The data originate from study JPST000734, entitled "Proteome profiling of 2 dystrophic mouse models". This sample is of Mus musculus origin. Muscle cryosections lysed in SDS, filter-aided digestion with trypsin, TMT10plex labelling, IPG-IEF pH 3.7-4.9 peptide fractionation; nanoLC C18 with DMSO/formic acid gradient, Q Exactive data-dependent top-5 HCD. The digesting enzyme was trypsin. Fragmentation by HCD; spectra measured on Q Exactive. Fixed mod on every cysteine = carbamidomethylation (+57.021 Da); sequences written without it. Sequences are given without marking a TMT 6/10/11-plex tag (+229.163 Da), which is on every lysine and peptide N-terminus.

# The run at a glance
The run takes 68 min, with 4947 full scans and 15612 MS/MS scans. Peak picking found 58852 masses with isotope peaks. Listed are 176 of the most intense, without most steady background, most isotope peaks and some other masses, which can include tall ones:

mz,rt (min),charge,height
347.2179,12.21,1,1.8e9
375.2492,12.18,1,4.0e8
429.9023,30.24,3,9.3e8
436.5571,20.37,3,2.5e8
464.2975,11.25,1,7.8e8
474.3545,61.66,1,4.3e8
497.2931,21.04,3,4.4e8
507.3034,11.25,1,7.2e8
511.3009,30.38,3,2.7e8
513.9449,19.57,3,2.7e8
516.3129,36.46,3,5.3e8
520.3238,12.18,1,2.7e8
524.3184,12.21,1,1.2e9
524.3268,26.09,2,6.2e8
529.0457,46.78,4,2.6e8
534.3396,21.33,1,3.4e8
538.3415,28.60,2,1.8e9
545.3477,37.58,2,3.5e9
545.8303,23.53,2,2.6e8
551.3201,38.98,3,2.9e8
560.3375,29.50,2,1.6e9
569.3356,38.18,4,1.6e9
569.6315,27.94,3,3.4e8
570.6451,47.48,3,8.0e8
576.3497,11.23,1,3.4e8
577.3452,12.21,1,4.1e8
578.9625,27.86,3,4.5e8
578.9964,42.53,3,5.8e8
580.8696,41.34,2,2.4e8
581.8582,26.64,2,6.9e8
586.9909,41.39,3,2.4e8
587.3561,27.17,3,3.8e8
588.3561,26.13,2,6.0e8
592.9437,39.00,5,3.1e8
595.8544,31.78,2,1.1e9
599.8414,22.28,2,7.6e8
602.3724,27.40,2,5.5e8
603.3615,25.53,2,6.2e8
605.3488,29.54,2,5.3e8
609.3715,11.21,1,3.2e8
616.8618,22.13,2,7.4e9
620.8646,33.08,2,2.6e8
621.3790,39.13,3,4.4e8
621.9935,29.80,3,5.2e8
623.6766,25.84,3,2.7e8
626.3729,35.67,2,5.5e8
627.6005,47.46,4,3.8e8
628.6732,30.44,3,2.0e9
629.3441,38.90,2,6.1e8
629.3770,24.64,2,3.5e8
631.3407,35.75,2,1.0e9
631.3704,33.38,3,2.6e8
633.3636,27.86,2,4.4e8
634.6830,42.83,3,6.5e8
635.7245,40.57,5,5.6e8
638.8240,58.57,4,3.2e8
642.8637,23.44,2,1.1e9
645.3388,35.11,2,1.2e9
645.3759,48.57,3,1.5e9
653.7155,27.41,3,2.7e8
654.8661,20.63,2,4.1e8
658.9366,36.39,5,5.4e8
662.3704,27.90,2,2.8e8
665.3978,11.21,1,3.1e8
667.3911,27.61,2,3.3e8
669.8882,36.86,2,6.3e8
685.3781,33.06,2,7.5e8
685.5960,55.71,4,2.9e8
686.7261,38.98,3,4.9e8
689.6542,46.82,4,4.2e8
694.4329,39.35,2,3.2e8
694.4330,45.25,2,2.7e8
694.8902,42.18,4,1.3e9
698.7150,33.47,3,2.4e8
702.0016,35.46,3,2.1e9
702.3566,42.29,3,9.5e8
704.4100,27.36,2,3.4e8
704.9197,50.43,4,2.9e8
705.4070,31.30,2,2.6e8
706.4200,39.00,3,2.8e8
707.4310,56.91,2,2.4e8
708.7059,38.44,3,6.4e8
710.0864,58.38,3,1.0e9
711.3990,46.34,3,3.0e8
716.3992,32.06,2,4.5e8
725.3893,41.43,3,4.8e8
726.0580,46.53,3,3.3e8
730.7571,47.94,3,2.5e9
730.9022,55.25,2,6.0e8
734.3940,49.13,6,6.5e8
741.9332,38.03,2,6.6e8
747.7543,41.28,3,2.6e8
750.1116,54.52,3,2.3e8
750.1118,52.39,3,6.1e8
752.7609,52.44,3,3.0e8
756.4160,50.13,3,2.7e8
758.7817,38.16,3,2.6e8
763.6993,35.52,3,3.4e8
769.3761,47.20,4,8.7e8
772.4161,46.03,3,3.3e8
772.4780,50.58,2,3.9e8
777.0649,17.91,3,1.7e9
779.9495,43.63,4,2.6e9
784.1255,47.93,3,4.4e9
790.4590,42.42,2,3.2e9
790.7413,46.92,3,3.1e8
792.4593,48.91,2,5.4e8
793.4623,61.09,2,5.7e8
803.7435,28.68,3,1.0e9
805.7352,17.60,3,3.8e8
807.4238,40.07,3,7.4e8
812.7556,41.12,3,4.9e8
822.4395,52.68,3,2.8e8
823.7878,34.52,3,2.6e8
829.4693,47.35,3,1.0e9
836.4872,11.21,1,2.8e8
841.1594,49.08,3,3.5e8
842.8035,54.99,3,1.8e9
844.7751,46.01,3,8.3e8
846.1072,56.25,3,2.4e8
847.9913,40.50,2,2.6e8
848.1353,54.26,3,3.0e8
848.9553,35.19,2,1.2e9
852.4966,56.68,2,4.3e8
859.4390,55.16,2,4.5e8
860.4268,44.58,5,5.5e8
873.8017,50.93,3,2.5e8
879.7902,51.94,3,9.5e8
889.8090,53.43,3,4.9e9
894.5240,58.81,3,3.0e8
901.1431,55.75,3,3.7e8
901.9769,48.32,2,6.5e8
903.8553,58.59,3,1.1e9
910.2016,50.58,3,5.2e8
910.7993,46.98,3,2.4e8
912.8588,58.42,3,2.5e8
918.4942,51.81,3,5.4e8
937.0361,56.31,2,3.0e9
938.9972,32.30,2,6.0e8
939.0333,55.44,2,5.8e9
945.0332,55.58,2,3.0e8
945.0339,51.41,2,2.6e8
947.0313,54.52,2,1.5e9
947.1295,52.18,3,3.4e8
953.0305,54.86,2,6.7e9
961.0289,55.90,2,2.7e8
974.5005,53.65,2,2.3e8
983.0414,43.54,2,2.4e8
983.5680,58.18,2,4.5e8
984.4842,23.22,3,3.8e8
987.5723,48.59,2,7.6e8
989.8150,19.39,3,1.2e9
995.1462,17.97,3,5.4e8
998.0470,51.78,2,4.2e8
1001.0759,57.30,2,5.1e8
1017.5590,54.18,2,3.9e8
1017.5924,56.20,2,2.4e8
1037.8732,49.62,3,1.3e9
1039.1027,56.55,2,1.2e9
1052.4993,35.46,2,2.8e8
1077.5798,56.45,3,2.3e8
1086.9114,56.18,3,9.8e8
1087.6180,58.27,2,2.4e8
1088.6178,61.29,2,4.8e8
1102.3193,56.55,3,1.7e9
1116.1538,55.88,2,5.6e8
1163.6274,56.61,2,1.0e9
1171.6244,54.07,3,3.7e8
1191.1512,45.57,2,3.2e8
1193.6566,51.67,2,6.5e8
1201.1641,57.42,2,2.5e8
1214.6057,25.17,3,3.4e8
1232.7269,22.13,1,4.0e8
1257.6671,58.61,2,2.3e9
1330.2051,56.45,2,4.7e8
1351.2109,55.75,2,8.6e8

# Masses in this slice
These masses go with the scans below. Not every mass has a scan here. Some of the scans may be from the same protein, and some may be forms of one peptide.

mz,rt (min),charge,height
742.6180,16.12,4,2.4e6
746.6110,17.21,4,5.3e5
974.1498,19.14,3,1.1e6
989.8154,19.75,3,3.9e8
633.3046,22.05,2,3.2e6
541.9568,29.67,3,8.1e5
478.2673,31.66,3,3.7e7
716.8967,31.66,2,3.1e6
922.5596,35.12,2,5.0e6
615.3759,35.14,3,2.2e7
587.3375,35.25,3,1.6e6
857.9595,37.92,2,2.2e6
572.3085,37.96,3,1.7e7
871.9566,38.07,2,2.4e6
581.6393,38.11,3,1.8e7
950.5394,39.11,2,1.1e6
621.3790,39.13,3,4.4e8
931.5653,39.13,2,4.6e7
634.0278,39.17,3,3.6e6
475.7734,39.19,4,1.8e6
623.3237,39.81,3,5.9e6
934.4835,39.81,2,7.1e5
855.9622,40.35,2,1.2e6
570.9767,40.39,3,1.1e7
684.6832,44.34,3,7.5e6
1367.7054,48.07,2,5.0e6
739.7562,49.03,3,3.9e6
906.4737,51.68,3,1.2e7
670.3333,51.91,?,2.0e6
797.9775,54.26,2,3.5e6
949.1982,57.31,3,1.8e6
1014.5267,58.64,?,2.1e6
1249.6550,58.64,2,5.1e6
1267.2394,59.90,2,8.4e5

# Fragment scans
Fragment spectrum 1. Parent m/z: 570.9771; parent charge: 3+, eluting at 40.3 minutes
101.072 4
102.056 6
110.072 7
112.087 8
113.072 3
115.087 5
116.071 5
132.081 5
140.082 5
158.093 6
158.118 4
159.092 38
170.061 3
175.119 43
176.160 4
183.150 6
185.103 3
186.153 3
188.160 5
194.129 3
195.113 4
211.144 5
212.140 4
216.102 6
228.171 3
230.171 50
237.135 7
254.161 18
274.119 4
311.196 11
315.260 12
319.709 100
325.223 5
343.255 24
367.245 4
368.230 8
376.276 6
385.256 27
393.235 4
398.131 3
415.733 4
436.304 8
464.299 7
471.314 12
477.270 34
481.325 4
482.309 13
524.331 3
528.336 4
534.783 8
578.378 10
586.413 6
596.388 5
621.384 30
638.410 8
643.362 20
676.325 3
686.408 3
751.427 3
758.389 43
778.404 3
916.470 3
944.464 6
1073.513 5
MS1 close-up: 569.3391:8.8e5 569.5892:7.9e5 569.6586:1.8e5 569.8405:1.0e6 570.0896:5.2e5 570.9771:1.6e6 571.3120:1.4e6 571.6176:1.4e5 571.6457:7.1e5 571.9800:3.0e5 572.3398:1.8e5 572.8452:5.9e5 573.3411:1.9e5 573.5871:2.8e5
Interpreted peaks:
  175.119 y1 +R
  385.256 y3 +PL
  638.410 y5 +PR
  319.709 y5 2+
  477.270 y7 2+ +WE
  534.783 y8 2+ +D
  343.255 b1 +I
  471.314 b2 +Q
  528.336 b3 +G
  643.362 b4 +D
  758.389 b5 +D
  944.464 b6 +W
  1073.513 b7 +E
  158.093 y1-NH3
  367.245 y3-H2O
  368.230 y3-NH3
  524.331 y4-NH3
  621.384 y5-NH3
  311.196 y5-NH3 2+
  676.325 y11-NH3 2+
  315.260 a1
  916.470 a6
  183.150 int. PL-CO
  211.144 int. PL
  254.161 int. PR
  464.299 int. PRPL
  101.072 immonium Q
  102.056 immonium E
  112.087 immonium R-NH3
  159.092 immonium W
  230.171 tag ion
Leading candidate: IQGDDWEPRPLR (prob. 0.99)
Source protein: BAG family molecular chaperone regulator 3 (Bag3, Q9JLV1)

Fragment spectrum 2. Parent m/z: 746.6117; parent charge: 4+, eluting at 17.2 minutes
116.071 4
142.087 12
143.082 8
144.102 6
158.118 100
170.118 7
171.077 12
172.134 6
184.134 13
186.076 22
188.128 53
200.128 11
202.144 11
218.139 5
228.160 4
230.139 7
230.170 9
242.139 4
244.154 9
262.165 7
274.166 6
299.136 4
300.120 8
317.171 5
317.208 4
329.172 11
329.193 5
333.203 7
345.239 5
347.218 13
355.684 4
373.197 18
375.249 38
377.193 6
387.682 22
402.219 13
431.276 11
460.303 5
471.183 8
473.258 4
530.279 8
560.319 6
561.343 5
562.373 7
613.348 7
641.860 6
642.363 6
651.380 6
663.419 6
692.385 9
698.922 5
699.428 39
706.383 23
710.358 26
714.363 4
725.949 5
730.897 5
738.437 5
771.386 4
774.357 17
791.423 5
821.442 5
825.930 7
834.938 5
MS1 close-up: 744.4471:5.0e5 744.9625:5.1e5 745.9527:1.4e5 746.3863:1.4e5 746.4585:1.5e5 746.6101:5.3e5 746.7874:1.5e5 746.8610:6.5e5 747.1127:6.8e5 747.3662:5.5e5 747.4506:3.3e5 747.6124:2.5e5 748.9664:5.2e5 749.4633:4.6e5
Interpreted peaks:
  329.193 y3 +GPR
  774.357 y7
  387.682 y7 2+
  402.219 b2 +GD
  473.258 b3 +A
  530.279 b4 +G
  714.363 b6 +P[+15.9949]A
  771.386 b7 +G
  613.348 b9 2+ +PK
  641.860 b10 2+ +G
  706.383 b11 2+ +E
  791.423 b13 2+ +P[+15.9949]G
  834.938 b14 2+ +S
  710.358 y7-CH4SO
  355.684 y7-CH4SO 2+
  825.930 b14-H2O 2+
  230.170 tag ion
  642.363 b10 2+ M+1
Leading candidate: GDAGP[+15.9949]AGPKGEP[+15.9949]GSP[+15.9949]GENGAP[+15.9949]GQM[+15.9949]GPR (prob. 0.35)
Source protein: Collagen alpha-1(I) chain (Col1a1, P11087), if the peptide is right

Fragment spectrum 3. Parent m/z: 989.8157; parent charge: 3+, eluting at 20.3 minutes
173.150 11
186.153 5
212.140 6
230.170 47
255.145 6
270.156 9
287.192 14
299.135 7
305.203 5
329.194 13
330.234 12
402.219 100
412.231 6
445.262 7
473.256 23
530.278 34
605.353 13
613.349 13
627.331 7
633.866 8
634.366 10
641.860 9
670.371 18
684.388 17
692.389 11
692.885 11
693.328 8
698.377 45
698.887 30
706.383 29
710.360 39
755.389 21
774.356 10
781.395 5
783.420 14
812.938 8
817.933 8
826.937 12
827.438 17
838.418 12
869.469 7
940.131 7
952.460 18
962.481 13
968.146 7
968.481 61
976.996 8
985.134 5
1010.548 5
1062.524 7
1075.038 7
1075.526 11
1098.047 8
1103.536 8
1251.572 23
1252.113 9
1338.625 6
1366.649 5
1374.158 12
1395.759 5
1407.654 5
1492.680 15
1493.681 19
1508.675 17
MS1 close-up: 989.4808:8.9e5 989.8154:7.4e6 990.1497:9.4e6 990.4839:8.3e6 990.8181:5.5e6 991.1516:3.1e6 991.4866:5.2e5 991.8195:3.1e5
Interpreted peaks:
  329.194 y3 +GPR
  774.356 y7
  287.192 b1 +G
  402.219 b2 +D
  473.256 b3 +A
  530.278 b4 +G
  627.331 b5 +P
  755.389 b7 +AG
  605.353 b9 2+ +PK
  633.866 b10 2+ +G
  1395.759 b11 +E
  783.420 b13 2+ +P[+15.9949]G
  826.937 b14 2+ +S
  255.145 y2-NH3
  412.231 y4-CH4SO
  710.360 y7-CH4SO
  781.395 y8-CH4SO
  838.418 y9-CH4SO
  952.460 y10-CH4SO
  1251.572 y13-CH4SO
  1508.675 y16-CH4SO
  817.933 b14-H2O 2+
  445.262 a3
  968.481 parent-CH4SO 3+
  299.135 int. P[+15.9949]GQ
  230.170 tag ion
  634.366 b10 2+ M+1
  827.438 b14 2+ M+1
Leading candidate: GDAGPAGPKGEP[+15.9949]GSP[+15.9949]GENGAP[+15.9949]GQM[+15.9949]GPR (prob. 0.55) or GDAGPAGP[+15.9949]KGEPGSP[+15.9949]GENGAP[+15.9949]GQM[+15.9949]GPR (prob. 0.10)
These differ only in where the modification sits.
Source protein: Collagen alpha-1(I) chain (Col1a1, P11087), if the peptide is right

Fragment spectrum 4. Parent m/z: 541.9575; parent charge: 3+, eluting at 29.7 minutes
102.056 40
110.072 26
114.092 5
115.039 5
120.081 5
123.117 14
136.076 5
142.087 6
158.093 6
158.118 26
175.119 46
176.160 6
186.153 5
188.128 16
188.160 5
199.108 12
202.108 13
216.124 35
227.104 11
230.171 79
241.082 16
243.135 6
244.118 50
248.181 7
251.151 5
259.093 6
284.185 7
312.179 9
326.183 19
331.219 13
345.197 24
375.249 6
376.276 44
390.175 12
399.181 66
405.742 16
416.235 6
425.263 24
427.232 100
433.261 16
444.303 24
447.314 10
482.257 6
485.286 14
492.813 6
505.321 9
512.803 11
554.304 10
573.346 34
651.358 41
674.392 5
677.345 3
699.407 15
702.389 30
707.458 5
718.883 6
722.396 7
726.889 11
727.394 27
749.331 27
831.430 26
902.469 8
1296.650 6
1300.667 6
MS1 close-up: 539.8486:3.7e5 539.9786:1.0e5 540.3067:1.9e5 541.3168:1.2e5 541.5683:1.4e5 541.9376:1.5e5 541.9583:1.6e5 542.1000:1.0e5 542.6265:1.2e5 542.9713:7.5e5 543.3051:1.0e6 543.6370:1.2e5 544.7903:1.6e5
Interpreted peaks:
  175.119 y1 +R
  312.179 y2 +H
  425.263 y3 +I
  554.304 y4 +E
  651.358 y5 +P
  326.183 y5 2+
  722.396 y6 +A
  331.219 b1 +T
  444.303 b2 +I
  573.346 b3 +E
  702.389 b4 +E
  831.430 b5 +E
  902.469 b6 +A
  158.093 y1-NH3
  674.392 a4
  102.056 immonium E
  110.072 immonium H
  230.171 tag ion
Leading candidate: TIEEEAAPEIHR (prob. 0.99)
Source protein: Voltage-dependent L-type calcium channel subunit alpha-1S (Cacna1s, Q02789)

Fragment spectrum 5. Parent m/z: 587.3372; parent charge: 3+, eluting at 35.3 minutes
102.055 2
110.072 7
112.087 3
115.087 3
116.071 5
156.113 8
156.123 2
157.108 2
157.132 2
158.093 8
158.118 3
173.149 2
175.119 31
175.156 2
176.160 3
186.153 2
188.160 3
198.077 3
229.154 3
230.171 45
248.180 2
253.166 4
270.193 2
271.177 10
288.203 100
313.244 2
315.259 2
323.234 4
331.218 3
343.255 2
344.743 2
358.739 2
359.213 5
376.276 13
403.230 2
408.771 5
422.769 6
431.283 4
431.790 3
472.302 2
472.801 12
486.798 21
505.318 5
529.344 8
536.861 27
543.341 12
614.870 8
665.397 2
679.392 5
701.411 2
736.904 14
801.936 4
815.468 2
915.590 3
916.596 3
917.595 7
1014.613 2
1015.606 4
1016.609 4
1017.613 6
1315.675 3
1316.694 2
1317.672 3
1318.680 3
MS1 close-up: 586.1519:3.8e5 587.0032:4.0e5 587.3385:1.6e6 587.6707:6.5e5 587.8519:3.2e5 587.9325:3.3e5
Interpreted peaks:
  175.119 y1 +R
  288.203 y2 +L
  403.230 y3 +D
  359.213 b1 +E
  358.739 b2 2+ +K
  422.769 b3 2+ +Q
  486.798 b4 2+ +Q
  543.341 b5 2+ +L
  614.870 b6 2+ +E[+14.0157]
  679.392 b7 2+ +E
  736.904 b8 2+ +D
  157.108 y1-H2O
  158.093 y1-NH3
  270.193 y2-H2O
  271.177 y2-NH3
  331.218 a1
  102.055 immonium E
  112.087 immonium R-NH3
  230.171 tag ion
Leading candidate: EKQQLE[+14.0157]EDLR (prob. 0.80) or EKQQLEE[+14.0157]DLR (prob. 0.05)
These differ only in where the modification sits.
Source protein: Voltage-dependent L-type calcium channel subunit alpha-1S (Cacna1s, Q02789)

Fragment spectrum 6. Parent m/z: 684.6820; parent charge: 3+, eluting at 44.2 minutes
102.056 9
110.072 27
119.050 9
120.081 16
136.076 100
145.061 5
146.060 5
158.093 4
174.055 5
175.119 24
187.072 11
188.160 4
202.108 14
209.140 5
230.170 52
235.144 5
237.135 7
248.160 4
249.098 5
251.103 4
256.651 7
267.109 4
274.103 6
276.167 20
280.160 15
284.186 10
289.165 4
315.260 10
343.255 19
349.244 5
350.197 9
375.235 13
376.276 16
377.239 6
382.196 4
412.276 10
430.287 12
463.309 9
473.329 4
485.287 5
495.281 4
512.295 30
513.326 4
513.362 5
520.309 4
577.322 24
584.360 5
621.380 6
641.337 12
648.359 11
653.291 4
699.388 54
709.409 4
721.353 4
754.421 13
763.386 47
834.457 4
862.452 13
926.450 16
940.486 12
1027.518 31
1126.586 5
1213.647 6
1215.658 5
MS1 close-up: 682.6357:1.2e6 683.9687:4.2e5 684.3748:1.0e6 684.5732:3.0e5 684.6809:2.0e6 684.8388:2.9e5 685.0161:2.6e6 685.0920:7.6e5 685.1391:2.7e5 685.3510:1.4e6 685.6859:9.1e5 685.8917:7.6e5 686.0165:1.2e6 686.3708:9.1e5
Interpreted peaks:
  175.119 y1 +R
  276.167 y2 +T
  375.235 y3 +V
  512.295 y4 +H
  256.651 y4 2+
  641.337 y5 +E
  754.421 y6 +L
  940.486 y8 +GE
  1027.518 y9 +S
  1126.586 y10 +V
  343.255 b1 +I
  430.287 b2 +S
  577.322 b3 +M[+15.9949]
  648.359 b4 +A
  763.386 b5 +D
  926.450 b6 +Y
  158.093 y1-NH3
  412.276 b2-H2O
  513.326 b3-CH4SO
  584.360 b4-CH4SO
  699.388 b5-CH4SO
  862.452 b6-CH4SO
  315.260 a1
  145.061 int. SG
  187.072 int. AD
  209.140 int. HV-CO
  237.135 int. HV
  249.098 int. EH-H2O
  267.109 int. EH
  274.103 int. SGE
  102.056 immonium E
  110.072 immonium H
  136.076 immonium Y
  230.170 tag ion
Leading candidate: ISM[+15.9949]ADYVSGELEHVTR (prob. 0.99)
Source protein: ATP-dependent 6-phosphofructokinase, liver type (Pfkl, P12382)

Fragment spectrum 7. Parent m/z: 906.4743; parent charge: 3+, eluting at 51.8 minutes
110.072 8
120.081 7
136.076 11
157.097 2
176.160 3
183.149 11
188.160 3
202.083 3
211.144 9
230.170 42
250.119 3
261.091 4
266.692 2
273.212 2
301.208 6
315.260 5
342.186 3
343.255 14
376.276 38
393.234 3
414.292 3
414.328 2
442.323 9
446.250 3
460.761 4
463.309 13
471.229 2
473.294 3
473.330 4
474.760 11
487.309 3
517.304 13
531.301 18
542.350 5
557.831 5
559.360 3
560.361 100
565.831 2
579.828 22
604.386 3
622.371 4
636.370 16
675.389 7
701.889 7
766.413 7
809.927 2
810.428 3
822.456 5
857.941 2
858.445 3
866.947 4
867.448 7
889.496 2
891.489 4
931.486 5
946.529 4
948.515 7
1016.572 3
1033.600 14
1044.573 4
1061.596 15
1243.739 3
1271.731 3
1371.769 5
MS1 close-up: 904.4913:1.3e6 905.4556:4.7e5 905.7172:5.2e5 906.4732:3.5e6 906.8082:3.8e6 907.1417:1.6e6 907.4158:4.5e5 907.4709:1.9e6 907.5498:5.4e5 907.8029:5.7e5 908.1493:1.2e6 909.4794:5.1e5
Interpreted peaks:
  376.276 y1 +K
  463.309 y2 +S
  560.361 y3 +P
  675.389 y4 +D
  822.456 y5 +F
  393.234 b1 +Y
  891.489 b5
  446.250 b5 2+
  948.515 b6 +G
  474.760 b6 2+
  1061.596 b7 +L
  531.301 b7 2+
  579.828 b8 2+ +P
  1271.731 b9 +I
  636.370 b9 2+
  701.889 b10 2+ +M
  766.413 b11 2+ +E
  809.927 b12 2+ +S
  866.947 b13 2+ +N
  542.350 y3-H2O
  931.486 b6-NH3
  1044.573 b7-NH3
  857.941 b13-H2O 2+
  1033.600 a7
  1243.739 a9
  183.149 int. LP-CO
  202.083 int. SN
  211.144 int. LP
  261.091 int. ME
  342.186 int. PIM
  471.229 int. PIME
  120.081 immonium F
  136.076 immonium Y
  230.170 tag ion
  810.428 b12 2+ M+1
  858.445 b13-H2O 2+ M+1
  867.448 b13 2+ M+1
Leading candidate: YREVNGLPIMESNYFDPSK (prob. 0.99)
Source protein: NADH dehydrogenase [ubiquinone] 1 beta subcomplex subunit 11, mitochondrial (Ndufb11, O09111)

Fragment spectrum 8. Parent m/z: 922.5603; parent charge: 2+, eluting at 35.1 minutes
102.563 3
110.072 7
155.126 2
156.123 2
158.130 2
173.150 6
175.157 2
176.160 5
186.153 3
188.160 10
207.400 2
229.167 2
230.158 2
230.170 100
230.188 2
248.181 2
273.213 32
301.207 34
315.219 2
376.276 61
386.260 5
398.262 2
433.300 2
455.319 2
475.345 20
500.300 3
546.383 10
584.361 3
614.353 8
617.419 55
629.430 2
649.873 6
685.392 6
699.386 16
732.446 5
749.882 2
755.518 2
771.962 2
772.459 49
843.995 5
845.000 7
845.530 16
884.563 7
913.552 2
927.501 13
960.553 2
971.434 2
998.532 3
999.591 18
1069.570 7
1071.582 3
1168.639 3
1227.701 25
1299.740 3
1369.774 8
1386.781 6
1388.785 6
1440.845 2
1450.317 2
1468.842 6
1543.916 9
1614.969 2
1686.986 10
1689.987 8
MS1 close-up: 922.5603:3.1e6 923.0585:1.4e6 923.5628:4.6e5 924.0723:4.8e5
Interpreted peaks:
  376.276 y1 +K
  475.345 y2 +V
  546.383 y3 +A
  617.419 y4 +A
  732.446 y5 +D
  845.530 y6 +I
  960.553 y7 +D
  1543.916 y10 +PKE
  772.459 y10 2+
  301.207 b1 +A
  398.262 b2 +P
  755.518 b3 +K
  884.563 b4 +E
  999.591 b5 +D
  500.300 b5 2+
  1227.701 b7 +ID
  614.353 b7 2+
  649.873 b8 2+ +A
  1369.774 b9 +A
  685.392 b9 2+
  1468.842 b10 +V
  1071.582 y8-H2O
  273.213 a1
  1440.845 a10
  913.552 parent-H2O 2+
  455.319 int. PK
  584.361 int. PKE
  699.386 int. PKED
  927.501 int. PKEDID
  230.170 tag ion
Leading candidate: APKEDIDAAVK (prob. 0.99)
Source protein: Bifunctional glutamate/proline--tRNA ligase (Eprs1, Q8CGC7)

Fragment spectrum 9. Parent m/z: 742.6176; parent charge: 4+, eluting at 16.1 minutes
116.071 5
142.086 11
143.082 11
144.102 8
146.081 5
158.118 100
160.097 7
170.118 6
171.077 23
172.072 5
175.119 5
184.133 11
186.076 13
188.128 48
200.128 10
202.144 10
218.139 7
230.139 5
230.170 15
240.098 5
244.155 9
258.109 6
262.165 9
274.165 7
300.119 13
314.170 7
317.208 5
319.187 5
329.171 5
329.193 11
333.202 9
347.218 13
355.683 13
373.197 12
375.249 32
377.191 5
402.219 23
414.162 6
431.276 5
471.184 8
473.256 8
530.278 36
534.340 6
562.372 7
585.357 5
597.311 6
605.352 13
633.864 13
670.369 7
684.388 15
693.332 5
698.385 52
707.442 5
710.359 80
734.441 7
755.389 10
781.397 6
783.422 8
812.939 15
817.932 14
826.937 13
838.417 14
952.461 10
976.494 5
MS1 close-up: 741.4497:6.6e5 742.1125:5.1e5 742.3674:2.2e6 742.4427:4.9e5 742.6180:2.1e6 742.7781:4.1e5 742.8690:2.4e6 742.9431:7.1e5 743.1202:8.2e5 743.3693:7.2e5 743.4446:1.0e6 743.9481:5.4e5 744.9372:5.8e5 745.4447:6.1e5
Interpreted peaks:
  175.119 y1 +R
  329.193 y3 +GP
  402.219 b2 +GD
  473.256 b3 +A
  530.278 b4 +G
  755.389 b7 +PAG
  605.352 b9 2+ +PK
  633.864 b10 2+ +G
  698.385 b11 2+ +E
  783.422 b13 2+ +P[+15.9949]G
  826.937 b14 2+ +S
  976.494 b17 2+ +P[+15.9949]GE
  597.311 y6-CH4SO
  710.359 y7-CH4SO
  781.397 y8-CH4SO
  838.417 y9-CH4SO
  952.461 y10-CH4SO
  817.932 b14-H2O 2+
  240.098 int. P[+15.9949]GS-H2O
  258.109 int. P[+15.9949]GS
  300.119 int. GEP[+15.9949]
  414.162 int. P[+15.9949]GEN
  471.184 int. P[+15.9949]GENG
  230.170 tag ion
Leading candidate: GDAGPAGPKGEP[+15.9949]GSP[+15.9949]GENGAP[+15.9949]GQM[+15.9949]GPR (prob. 0.40)
Source protein: Collagen alpha-1(I) chain (Col1a1, P11087), if the peptide is right

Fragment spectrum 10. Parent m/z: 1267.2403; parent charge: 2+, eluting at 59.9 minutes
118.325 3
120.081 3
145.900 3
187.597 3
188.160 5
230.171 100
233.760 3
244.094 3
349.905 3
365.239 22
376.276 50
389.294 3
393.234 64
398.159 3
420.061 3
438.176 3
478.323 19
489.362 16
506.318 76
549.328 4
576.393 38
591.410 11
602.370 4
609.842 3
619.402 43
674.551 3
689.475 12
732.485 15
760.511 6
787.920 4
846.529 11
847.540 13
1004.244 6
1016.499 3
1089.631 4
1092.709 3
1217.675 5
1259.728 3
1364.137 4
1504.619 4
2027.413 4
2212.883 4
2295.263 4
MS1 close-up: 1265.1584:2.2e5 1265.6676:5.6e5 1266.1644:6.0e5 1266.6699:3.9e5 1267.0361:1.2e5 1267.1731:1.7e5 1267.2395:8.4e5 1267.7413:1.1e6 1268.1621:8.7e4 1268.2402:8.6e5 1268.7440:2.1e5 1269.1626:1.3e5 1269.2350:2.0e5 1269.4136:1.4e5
Interpreted peaks:
  376.276 y1 +K
  489.362 y2 +L
  576.393 y3 +S
  689.475 y4 +I
  760.511 y5 +A
  847.540 y6 +S
  393.234 b1 +Y
  506.318 b2 +L
  619.402 b3 +L
  732.485 b4 +L
  846.529 b5 +N
  1217.675 b8 +NQE
  365.239 a1
  478.323 a2
  591.410 a3
  244.094 int. NE
  230.171 tag ion
Leading candidate: YLLLNNQELNELSAISLK (prob. 0.99)
Source protein: Short transient receptor potential channel 4-associated protein (Trpc4ap, Q9JLV2)

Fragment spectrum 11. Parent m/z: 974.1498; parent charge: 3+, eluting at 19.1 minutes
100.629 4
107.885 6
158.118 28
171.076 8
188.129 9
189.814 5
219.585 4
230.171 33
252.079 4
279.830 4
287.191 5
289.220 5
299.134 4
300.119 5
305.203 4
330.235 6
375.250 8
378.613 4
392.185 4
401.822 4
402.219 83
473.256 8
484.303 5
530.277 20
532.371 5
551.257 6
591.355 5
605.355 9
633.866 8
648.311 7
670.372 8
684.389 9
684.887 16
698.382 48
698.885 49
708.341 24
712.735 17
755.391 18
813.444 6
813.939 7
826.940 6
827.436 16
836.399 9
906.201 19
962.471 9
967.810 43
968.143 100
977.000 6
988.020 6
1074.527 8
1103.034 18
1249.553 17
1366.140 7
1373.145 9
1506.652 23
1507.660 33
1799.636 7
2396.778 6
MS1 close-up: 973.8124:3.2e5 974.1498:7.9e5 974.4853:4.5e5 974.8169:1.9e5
Interpreted peaks:
  287.191 b1 +G
  402.219 b2 +D
  473.256 b3 +A
  530.277 b4 +G
  755.391 b7 +PAG
  605.355 b9 2+ +PK
  633.866 b10 2+ +G
  698.382 b11 2+ +E
  826.940 b14 2+ +P[+15.9949]GS
  1506.652 y16-H2O
  1507.660 y16-NH3
  1074.527 y20-NH3 2+
  1103.034 y21-NH3 2+
  967.810 parent-H2O 3+
  968.143 parent-NH3 3+
  171.076 int. P[+15.9949]G
  299.134 int. GSPG
  300.119 int. GEP[+15.9949]
  230.171 tag ion
  698.885 b11 2+ M+1
  827.436 b14 2+ M+1
Leading candidate: GDAGPAGPKGEP[+15.9949]GSPGENGAPGQMGPR with an M+1 precursor (prob. 0.30) or GDAGPAGPKGEPGSPGEN[+0.9840]GAPGQM[+15.9949]GPR (prob. 0.20)
Source protein: Collagen alpha-1(I) chain (Col1a1, P11087), if the peptide is right

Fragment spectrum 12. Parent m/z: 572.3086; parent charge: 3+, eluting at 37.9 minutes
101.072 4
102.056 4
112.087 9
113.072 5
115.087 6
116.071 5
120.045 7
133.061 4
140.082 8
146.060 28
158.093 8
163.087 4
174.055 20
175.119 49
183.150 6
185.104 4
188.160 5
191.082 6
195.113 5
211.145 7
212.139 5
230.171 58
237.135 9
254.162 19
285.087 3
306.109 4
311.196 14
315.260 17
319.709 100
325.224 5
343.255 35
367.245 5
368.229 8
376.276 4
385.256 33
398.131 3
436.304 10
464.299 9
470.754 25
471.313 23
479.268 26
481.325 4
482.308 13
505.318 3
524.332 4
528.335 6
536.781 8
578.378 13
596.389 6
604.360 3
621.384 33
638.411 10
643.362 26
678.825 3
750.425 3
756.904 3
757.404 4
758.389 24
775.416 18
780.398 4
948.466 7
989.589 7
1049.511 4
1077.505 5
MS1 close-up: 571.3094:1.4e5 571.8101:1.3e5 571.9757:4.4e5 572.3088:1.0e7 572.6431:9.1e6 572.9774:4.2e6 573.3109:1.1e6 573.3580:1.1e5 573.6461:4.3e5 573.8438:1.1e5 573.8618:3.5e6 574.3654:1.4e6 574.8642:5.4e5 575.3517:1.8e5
Relative to scan 1, this peptide measures about 3.99 Da heavier. Recurring here: scan 1's b2, b3, b4, b5, y1, y3, y5 and y5 2+. Shifted by that mass, divided by the ion's charge: that scan's b6 to 948.466, b7 to 1077.505, y7 2+ to 479.268, y8 2+ to 536.781.
Interpreted peaks:
  175.119 y1 +R
  385.256 y3 +PL
  638.411 y5 +PR
  319.709 y5 2+
  479.268 y7 2+ +W[+3.9949]E
  536.781 y8 2+ +D
  343.255 b1 +I
  471.313 b2 +Q
  528.335 b3 +G
  643.362 b4 +D
  758.389 b5 +D
  948.466 b6 +W[+3.9949]
  1077.505 b7 +E
  158.093 y1-NH3
  367.245 y3-H2O
  368.229 y3-NH3
  524.332 y4-NH3
  621.384 y5-NH3
  311.196 y5-NH3 2+
  750.425 y6-NH3
  470.754 y7-NH3 2+
  315.260 a1
  1049.511 a7
  183.150 int. PL-CO
  211.145 int. PL
  254.162 int. PR
  306.109 int. DW[+3.9949]
  464.299 int. PRPL
  101.072 immonium Q
  102.056 immonium E
  112.087 immonium R-NH3
  230.171 tag ion
Leading candidate: IQGDDW[+3.9949]EPRPLR (prob. 0.90)
Source protein: BAG family molecular chaperone regulator 3 (Bag3, Q9JLV1)

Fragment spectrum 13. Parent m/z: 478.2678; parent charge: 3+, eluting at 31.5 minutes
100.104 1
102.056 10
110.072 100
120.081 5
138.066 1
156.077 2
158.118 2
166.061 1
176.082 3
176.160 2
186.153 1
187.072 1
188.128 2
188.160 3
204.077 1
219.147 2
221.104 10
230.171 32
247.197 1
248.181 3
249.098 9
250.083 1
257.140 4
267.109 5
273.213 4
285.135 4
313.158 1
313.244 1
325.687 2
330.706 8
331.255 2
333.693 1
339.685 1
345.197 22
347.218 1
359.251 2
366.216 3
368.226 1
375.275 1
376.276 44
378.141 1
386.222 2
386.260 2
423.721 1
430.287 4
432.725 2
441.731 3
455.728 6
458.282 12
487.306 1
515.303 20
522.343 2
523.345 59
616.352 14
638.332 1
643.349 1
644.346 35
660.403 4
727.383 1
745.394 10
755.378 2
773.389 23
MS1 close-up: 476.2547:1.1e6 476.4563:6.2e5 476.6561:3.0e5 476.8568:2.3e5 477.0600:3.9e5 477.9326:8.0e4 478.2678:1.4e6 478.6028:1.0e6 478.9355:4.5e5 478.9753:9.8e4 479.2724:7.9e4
Interpreted peaks:
  376.276 y1 +K
  523.345 y2 +F
  660.403 y3 +H
  330.706 y3 2+
  345.197 b1 +D
  458.282 b2 +L
  515.303 b3 +G
  644.346 b4 +E
  773.389 b5 +E
  455.728 b6 2+ +H
  359.251 y1-NH3
  386.222 y4-H2O 2+
  755.378 b5-H2O
  430.287 a2
  487.306 a3
  616.352 a4
  745.394 a5
  187.072 int. GE
  249.098 int. EH-H2O
  257.140 int. HF-CO
  267.109 int. EH
  285.135 int. HF
  102.056 immonium E
  110.072 immonium H
  120.081 immonium F
  230.171 tag ion
Leading candidate: DLGEEHFK (prob. 0.99)
Source protein: Albumin (ALB, P02769, Bos taurus), a common contaminant

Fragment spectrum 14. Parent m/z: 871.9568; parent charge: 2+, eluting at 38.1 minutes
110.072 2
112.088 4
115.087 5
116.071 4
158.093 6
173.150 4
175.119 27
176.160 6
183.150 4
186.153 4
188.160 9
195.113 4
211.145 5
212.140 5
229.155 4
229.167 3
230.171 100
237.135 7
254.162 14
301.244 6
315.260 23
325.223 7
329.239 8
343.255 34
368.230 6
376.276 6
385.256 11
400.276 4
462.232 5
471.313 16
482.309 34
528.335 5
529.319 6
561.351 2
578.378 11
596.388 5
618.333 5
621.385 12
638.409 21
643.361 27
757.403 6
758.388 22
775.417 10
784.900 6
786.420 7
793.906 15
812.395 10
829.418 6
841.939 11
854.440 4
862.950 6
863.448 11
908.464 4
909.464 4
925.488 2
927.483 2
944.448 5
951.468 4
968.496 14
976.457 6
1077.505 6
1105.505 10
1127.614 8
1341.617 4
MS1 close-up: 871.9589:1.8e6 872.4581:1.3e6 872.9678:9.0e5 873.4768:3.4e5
Against scan 1, the neutral mass is about 31.99 Da heavier. Shared peaks include that scan's b1, b2, b3, b4, b5, y1, y3 and y5. Shifted by that mass: scan 1's b6 to 976.457, b7 to 1105.505.
Interpreted peaks:
  175.119 y1 +R
  385.256 y3 +PL
  638.409 y5 +PR
  343.255 b1 +I
  471.313 b2 +Q
  528.335 b3 +G
  643.361 b4 +D
  758.388 b5 +D
  976.457 b6 +W[+31.9898]
  1105.505 b7 +E
  784.900 b11 2+
  158.093 y1-NH3
  368.230 y3-NH3
  621.385 y5-NH3
  968.496 y7-NH3
  1341.617 b9-NH3
  315.260 a1
  1077.505 a7
  862.950 parent-H2O 2+
  863.448 parent-NH3 2+
  183.150 int. PL-CO
  211.145 int. PL
  254.162 int. PR
  112.088 immonium R-NH3
  230.171 tag ion
Leading candidate: IQGDDW[+31.9898]EPRPLR (prob. 0.90)
Source protein: BAG family molecular chaperone regulator 3 (Bag3, Q9JLV1)

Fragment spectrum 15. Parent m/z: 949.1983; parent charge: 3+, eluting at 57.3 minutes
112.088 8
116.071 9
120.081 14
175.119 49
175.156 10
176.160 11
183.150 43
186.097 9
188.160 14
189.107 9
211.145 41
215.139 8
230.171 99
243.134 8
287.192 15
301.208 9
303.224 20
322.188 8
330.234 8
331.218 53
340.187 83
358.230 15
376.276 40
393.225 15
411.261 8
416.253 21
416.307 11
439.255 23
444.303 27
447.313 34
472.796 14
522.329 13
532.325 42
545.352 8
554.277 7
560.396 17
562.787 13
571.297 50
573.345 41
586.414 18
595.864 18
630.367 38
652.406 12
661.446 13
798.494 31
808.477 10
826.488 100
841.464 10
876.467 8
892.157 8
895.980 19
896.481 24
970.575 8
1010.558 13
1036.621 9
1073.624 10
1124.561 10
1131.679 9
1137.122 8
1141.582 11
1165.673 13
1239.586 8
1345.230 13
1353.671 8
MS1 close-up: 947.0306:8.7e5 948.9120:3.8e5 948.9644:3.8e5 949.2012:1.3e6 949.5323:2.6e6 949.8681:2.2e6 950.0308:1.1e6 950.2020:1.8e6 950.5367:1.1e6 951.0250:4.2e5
Interpreted peaks:
  175.119 y1 +R
  322.188 y2 +F
  532.325 y4 +PI
  1141.582 y9
  571.297 y9 2+
  1010.558 y17 2+
  1137.122 y20 2+ +GPV
  331.218 b1 +T
  444.303 b2 +L
  573.345 b3 +E
  630.367 b4 +G
  826.488 b6 +PV
  1036.621 b8 +PL
  1165.673 b9 +E
  393.225 y6-NH3 2+
  1124.561 y9-NH3
  562.787 y9-NH3 2+
  1239.586 y10-NH3
  896.481 y15-H2O 2+
  808.477 b6-H2O
  303.224 a1
  416.307 a2
  545.352 a3
  798.494 a6
  183.150 int. PL-CO
  211.145 int. PL
  215.139 int. LE-CO
  243.134 int. LE
  340.187 int. PLE
  439.255 int. VPLE
  112.088 immonium R-NH3
  120.081 immonium F
  230.171 tag ion
Leading candidate: TLEGPVPLEVIVIDQND[-18.0106]NRPIFR (prob. 0.80)
Source protein: Cadherin-13 (Cdh13, Q9WTR5), if the peptide is right

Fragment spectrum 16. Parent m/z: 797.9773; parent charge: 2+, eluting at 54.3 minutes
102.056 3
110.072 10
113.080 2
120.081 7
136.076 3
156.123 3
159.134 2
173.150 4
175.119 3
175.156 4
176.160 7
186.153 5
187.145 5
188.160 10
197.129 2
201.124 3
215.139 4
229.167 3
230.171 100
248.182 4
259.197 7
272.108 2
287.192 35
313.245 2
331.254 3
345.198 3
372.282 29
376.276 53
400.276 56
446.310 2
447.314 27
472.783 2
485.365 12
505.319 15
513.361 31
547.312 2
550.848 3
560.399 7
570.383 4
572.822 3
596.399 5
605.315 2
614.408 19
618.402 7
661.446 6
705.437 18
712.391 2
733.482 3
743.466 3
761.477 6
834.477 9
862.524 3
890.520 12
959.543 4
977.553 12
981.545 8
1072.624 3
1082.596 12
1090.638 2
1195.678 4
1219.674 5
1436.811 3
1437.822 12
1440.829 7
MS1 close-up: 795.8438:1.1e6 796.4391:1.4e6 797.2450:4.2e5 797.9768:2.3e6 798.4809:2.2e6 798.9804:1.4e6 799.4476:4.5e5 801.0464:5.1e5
Interpreted peaks:
  376.276 y1 +K
  505.319 y2 +E
  618.402 y3 +L
  705.437 y4 +S
  834.477 y5 +E
  981.545 y6 +F
  1082.596 y7 +T
  1195.678 y8 +I
  287.192 b1 +G
  400.276 b2 +L
  513.361 b3 +I
  614.408 b4 +T
  761.477 b5 +F
  890.520 b6 +E
  977.553 b7 +S
  1090.638 b8 +L
  1219.674 b9 +E
  596.399 b4-H2O
  743.466 b5-H2O
  959.543 b7-H2O
  1072.624 b8-H2O
  259.197 a1
  372.282 a2
  485.365 a3
  733.482 a5
  862.524 a6
  187.145 int. IT-CO
  197.129 int. IT-H2O
  201.124 int. SL
  215.139 int. IT
  102.056 immonium E
  120.081 immonium F
  230.171 tag ion
Leading candidate: GLITFESLEK (prob. 0.99)
Source protein: Plasminogen receptor (KT) (Plgrkt, Q9D3P8)

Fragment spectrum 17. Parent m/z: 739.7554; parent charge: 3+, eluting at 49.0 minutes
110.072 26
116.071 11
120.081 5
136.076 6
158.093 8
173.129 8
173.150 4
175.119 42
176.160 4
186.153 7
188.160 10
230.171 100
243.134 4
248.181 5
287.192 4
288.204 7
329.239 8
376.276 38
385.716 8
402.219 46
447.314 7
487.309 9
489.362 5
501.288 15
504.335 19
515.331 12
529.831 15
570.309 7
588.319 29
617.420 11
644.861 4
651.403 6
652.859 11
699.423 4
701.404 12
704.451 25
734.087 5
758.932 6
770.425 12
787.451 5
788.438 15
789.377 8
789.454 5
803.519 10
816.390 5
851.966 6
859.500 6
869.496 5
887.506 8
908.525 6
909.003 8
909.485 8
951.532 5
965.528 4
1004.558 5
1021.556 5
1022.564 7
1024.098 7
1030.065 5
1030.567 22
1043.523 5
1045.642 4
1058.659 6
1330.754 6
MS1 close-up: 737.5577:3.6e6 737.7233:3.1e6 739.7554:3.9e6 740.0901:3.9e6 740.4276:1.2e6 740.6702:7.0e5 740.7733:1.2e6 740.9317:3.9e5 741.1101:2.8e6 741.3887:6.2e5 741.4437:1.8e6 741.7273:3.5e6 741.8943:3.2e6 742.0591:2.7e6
Interpreted peaks:
  175.119 y1 +R
  288.204 y2 +L
  515.331 y4 +NL
  1058.659 y7 +GKE
  529.831 y7 2+
  1330.754 y9 +E[+14.0157]E
  758.932 y11 2+ +SV
  908.525 y14 2+ +VSI
  287.192 b1 +G
  402.219 b2 +D
  501.288 b3 +V
  588.319 b4 +S
  701.404 b5 +I
  788.438 b6 +S
  887.506 b7 +V
  1030.567 b8 +E[+14.0157]
  787.451 b11 2+ +EGK
  851.966 b12 2+ +E
  965.528 b14 2+ +NL
  158.093 y1-NH3
  570.309 b4-H2O
  770.425 b6-H2O
  869.496 b7-H2O
  734.087 parent-NH3 3+
  243.134 int. VE[+14.0157]
  487.309 int. KE
  230.171 tag ion
Leading candidate: GDVSISVE[+14.0157]EGKENLLR (prob. 0.85)
Source protein: Bifunctional glutamate/proline--tRNA ligase (Eprs1, Q8CGC7)

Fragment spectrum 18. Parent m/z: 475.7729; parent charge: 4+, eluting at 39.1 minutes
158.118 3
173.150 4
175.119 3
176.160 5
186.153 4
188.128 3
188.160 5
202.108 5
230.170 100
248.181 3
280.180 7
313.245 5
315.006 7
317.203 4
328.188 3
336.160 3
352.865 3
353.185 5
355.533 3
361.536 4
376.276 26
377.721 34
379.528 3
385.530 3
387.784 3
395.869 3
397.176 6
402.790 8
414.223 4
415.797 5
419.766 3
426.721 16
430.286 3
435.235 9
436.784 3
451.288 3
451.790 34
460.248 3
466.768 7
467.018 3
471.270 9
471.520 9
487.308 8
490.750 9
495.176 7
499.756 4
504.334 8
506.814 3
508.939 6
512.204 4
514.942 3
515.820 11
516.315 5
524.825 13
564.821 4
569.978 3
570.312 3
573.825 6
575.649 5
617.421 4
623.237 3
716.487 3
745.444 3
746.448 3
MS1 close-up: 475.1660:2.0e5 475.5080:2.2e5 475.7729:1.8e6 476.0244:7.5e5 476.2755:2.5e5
Interpreted peaks:
  376.276 y1 +K
  504.334 y2 +Q
  617.421 y3 +L
  716.487 y4 +V
  435.235 y5 2+ +D[+37.9469]
  499.756 y6 2+ +E
  317.203 b1 +S
  430.286 b2 +L
  451.790 b4 2+ +KD
  516.315 b5 2+ +E
  487.308 y2-NH3
  426.721 y5-NH3 2+
  490.750 y6-H2O 2+
  471.270 parent-H2O 4+
  471.520 parent-NH3 4+
  495.176 int. ED[+37.9469]VL
  230.170 tag ion
Leading candidate: SLKDEDVLQK with a calcium ion in place of two protons (+37.947 Da) (unlocalised) (prob. 0.90)
Source protein: Very-long-chain enoyl-CoA reductase (Tecr, Q9CY27)

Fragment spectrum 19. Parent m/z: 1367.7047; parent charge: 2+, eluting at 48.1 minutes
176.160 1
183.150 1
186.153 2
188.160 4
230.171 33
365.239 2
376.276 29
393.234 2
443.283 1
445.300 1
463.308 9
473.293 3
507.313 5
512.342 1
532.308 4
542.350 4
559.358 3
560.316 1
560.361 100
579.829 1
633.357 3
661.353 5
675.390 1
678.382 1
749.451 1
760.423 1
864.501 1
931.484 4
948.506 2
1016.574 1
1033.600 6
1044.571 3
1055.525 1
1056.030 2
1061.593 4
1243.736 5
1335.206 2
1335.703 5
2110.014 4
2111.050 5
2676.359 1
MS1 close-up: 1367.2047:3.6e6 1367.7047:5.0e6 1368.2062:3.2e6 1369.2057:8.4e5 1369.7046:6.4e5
Interpreted peaks:
  376.276 y1 +K
  463.308 y2 +S
  560.361 y3 +P
  675.390 y4 +D
  393.234 b1 +Y
  678.382 b3 +RE
  948.506 b6 +VNG
  1061.593 b7 +L
  445.300 y2-H2O
  542.350 y3-H2O
  532.308 b2-NH3
  661.353 b3-NH3
  760.423 b4-NH3
  931.484 b6-NH3
  1044.571 b7-NH3
  365.239 a1
  1033.600 a7
  1335.206 parent-CH4SO 2+
  230.171 tag ion
  1335.703 parent-CH4SO 2+ M+1
Leading candidate: YREVNGLPIM[+15.9949]ESNYFDPSK with an M+1 precursor (prob. 0.90)
Source protein: NADH dehydrogenase [ubiquinone] 1 beta subcomplex subunit 11, mitochondrial (Ndufb11, O09111)

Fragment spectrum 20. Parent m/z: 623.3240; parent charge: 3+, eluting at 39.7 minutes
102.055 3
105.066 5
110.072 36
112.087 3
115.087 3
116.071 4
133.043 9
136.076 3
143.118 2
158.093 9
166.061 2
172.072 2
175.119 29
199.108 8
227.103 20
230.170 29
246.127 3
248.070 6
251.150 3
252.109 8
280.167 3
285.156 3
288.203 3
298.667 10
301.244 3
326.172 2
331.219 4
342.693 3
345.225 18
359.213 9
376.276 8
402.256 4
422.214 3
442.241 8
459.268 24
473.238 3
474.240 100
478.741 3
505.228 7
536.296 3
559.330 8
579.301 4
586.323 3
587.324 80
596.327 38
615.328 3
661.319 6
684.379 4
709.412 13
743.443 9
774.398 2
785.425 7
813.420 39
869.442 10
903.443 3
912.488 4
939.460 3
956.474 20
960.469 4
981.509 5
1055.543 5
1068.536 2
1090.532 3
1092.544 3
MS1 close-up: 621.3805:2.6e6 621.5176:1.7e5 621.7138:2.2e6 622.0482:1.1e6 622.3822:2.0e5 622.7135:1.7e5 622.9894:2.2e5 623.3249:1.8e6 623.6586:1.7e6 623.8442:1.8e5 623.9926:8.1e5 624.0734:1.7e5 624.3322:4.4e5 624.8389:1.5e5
Interpreted peaks:
  175.119 y1 +R
  288.203 y2 +L
  345.225 y3 +G
  459.268 y4 +N
  596.327 y5 +H
  298.667 y5 2+
  709.412 y6 +I
  869.442 y7 +C
  956.474 y8 +S
  478.741 y8 2+
  1055.543 y9 +V
  359.213 b1 +E
  474.240 b2 +D
  587.324 b3 +I
  684.379 b4 +P
  813.420 b5 +E
  912.488 b6 +V
  158.093 y1-NH3
  442.241 y4-NH3
  579.301 y5-NH3
  981.509 b7-H2O
  331.219 a1
  559.330 a3
  785.425 a5
  172.072 int. NG
  199.108 int. PE-CO
  227.103 int. PE
  248.070 int. SC
  251.150 int. IH
  252.109 int. HN
  285.156 int. NGL
  326.172 int. DIP
  422.214 int. IHNG
  102.055 immonium E
  110.072 immonium H
  112.087 immonium R-NH3
  133.043 immonium C(cam)
  230.170 tag ion
Leading candidate: EDIPEVSCIHNGLR (prob. 0.99)
Source protein: Collagen alpha-1(I) chain (Col1a1, P11087)

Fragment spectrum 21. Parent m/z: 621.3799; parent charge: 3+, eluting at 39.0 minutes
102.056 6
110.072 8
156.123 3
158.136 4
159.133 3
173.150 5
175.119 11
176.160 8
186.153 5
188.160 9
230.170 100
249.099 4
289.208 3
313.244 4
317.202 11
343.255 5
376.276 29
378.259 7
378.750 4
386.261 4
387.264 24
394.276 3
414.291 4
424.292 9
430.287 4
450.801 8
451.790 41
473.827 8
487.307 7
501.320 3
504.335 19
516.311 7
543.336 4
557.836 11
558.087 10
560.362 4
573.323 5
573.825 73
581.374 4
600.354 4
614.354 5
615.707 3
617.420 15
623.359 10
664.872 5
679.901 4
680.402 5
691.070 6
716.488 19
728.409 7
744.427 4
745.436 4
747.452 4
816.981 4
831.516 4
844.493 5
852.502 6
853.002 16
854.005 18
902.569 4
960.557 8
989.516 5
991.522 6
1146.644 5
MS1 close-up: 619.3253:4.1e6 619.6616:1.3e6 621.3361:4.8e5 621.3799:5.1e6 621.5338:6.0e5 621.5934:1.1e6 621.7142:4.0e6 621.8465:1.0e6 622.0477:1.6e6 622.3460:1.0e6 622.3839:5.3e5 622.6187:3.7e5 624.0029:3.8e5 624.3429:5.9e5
Against scan 18, the neutral mass is about 37.94 Da lighter. Shared peaks include scan 18's b1, b2, b4 2+, b5 2+, y1, y2, y3 and y4.
Interpreted peaks:
  376.276 y1 +K
  504.335 y2 +Q
  617.420 y3 +L
  716.488 y4 +V
  831.516 y5 +D
  960.557 y6 +E
  317.202 b1 +S
  430.287 b2 +L
  394.276 b3 2+ +K
  902.569 b4 +D
  451.790 b4 2+
  516.311 b5 2+ +E
  1146.644 b6 +D
  573.825 b6 2+
  623.359 b7 2+ +V
  679.901 b8 2+ +L
  487.307 y2-NH3
  614.354 b7-H2O 2+
  289.208 a1
  615.707 parent-NH3 3+
  102.056 immonium E
  230.170 tag ion
  680.402 b8 2+ M+1
Leading candidate: SLKDEDVLQK (prob. 0.99)
Source protein: Very-long-chain enoyl-CoA reductase (Tecr, Q9CY27)

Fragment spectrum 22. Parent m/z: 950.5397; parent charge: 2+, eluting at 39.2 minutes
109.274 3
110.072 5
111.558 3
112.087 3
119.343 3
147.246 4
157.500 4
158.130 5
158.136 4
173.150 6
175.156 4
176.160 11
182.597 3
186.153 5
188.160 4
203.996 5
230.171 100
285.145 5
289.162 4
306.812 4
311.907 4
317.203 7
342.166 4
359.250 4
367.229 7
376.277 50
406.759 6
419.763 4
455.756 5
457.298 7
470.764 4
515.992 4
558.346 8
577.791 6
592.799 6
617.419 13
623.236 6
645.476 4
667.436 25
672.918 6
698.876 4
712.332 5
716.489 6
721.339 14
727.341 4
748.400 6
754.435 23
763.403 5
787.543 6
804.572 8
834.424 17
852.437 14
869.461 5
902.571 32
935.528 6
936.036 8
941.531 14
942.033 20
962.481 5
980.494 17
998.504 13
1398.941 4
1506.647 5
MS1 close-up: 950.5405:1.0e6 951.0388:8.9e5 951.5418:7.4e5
Same neutral mass as scan 18, in a different charge state and at about the same time. The peaks in common include scan 18's b1, y1, y3 and y4.
Interpreted peaks:
  376.277 y1 +K
  617.419 y3 +LQ
  716.489 y4 +V
  869.461 y5 +D[+37.9469]
  998.504 y6 +E
  317.203 b1 +S
  787.543 b3 +LK
  902.571 b4 +D
  592.799 b6 2+ +ED[+37.9469]
  698.876 b8 2+ +VL
  359.250 y1-NH3
  852.437 y5-NH3
  980.494 y6-H2O
  941.531 parent-H2O 2+
  942.033 parent-NH3 2+
  230.171 tag ion
Leading candidate: SLKDEDVLQK and a calcium ion in place of two protons (+37.947 Da), position not fixed by the fragments (prob. 0.90)
Source protein: Very-long-chain enoyl-CoA reductase (Tecr, Q9CY27)

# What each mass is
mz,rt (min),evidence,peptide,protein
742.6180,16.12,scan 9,GDAGPAGPKGEP[+15.9949]GSP[+15.9949]GENGAP[+15.9949]GQM[+15.9949]GPR (only a guess),"Col1a1, if the peptide is right"
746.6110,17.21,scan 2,GDAGP[+15.9949]AGPKGEP[+15.9949]GSP[+15.9949]GENGAP[+15.9949]GQM[+15.9949]GPR (only a guess),"Col1a1, if the peptide is right"
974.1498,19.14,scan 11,GDAGPAGPKGEP[+15.9949]GSPGENGAPGQMGPR with an M+1 precursor (only a guess),"Col1a1, if the peptide is right"
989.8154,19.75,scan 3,GDAGPAGPKGEP[+15.9949]GSP[+15.9949]GENGAP[+15.9949]GQM[+15.9949]GPR (uncertain),"Col1a1, if the peptide is right"
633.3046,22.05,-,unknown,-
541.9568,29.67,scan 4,TIEEEAAPEIHR,Cacna1s
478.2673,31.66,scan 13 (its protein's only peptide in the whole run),DLGEEHFK,"ALB of Bos taurus, a contaminant (rests on one peptide)"
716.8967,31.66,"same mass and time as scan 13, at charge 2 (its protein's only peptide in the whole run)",DLGEEHFK,"ALB of Bos taurus, a contaminant (rests on one peptide)"
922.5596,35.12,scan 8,APKEDIDAAVK,Eprs1
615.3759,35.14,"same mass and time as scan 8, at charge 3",APKEDIDAAVK,Eprs1
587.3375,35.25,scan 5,EKQQLE[+14.0157]EDLR (site uncertain),Cacna1s
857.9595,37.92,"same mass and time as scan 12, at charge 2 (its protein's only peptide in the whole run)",IQGDDW[+3.9949]EPRPLR,Bag3 (rests on one peptide)
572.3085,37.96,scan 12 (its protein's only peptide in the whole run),IQGDDW[+3.9949]EPRPLR,Bag3 (rests on one peptide)
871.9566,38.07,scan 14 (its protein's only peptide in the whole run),IQGDDW[+31.9898]EPRPLR,Bag3 (rests on one peptide)
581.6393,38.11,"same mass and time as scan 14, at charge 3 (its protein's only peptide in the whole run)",IQGDDW[+31.9898]EPRPLR,Bag3 (rests on one peptide)
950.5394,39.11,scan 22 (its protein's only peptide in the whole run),SLKDEDVLQK with a calcium ion in place of two protons (+37.947 Da); the site is not settled,Tecr (rests on one peptide)
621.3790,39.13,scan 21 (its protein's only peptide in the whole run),SLKDEDVLQK,Tecr (rests on one peptide)
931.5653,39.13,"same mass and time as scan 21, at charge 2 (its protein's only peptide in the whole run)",SLKDEDVLQK,Tecr (rests on one peptide)
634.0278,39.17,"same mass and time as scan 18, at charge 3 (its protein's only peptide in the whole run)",SLKDEDVLQK with a calcium ion in place of two protons (+37.947 Da); the site is not settled,Tecr (rests on one peptide)
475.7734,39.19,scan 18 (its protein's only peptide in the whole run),"SLKDEDVLQK plus a calcium ion in place of two protons (+37.947 Da), site not determined",Tecr (rests on one peptide)
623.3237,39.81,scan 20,EDIPEVSCIHNGLR,Col1a1
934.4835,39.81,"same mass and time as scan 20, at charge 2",EDIPEVSCIHNGLR,Col1a1
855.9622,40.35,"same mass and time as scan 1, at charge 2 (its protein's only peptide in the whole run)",IQGDDWEPRPLR,Bag3 (rests on one peptide)
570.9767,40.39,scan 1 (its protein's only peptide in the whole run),IQGDDWEPRPLR,Bag3 (rests on one peptide)
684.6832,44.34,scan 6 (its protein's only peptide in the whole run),ISM[+15.9949]ADYVSGELEHVTR,Pfkl (rests on one peptide)
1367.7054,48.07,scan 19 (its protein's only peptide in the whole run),YREVNGLPIM[+15.9949]ESNYFDPSK with an M+1 precursor,Ndufb11 (rests on one peptide)
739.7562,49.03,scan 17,GDVSISVE[+14.0157]EGKENLLR,Eprs1
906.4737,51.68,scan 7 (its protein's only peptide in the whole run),YREVNGLPIMESNYFDPSK,Ndufb11 (rests on one peptide)
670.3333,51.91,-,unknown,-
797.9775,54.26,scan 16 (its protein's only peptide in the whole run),GLITFESLEK,Plgrkt (rests on one peptide)
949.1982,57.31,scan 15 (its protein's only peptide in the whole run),TLEGPVPLEVIVIDQND[-18.0106]NRPIFR (uncertain),"Cdh13, if the peptide is right (rests on one peptide)"
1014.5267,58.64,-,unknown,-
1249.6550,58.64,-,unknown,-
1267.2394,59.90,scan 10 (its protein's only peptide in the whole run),YLLLNNQELNELSAISLK,Trpc4ap (rests on one peptide)

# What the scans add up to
- Scans 4 and 5: 2 peptides of Voltage-dependent L-type calcium channel subunit alpha-1S (Cacna1s, Q02789). These scans cover residues 355-364 and 1561-1572 of its 1852 residues.
- Scans 8 and 17: 2 peptides of Bifunctional glutamate/proline--tRNA ligase (Eprs1, Q8CGC7). These scans cover residues 26-41 and 772-782 of its 1512 residues.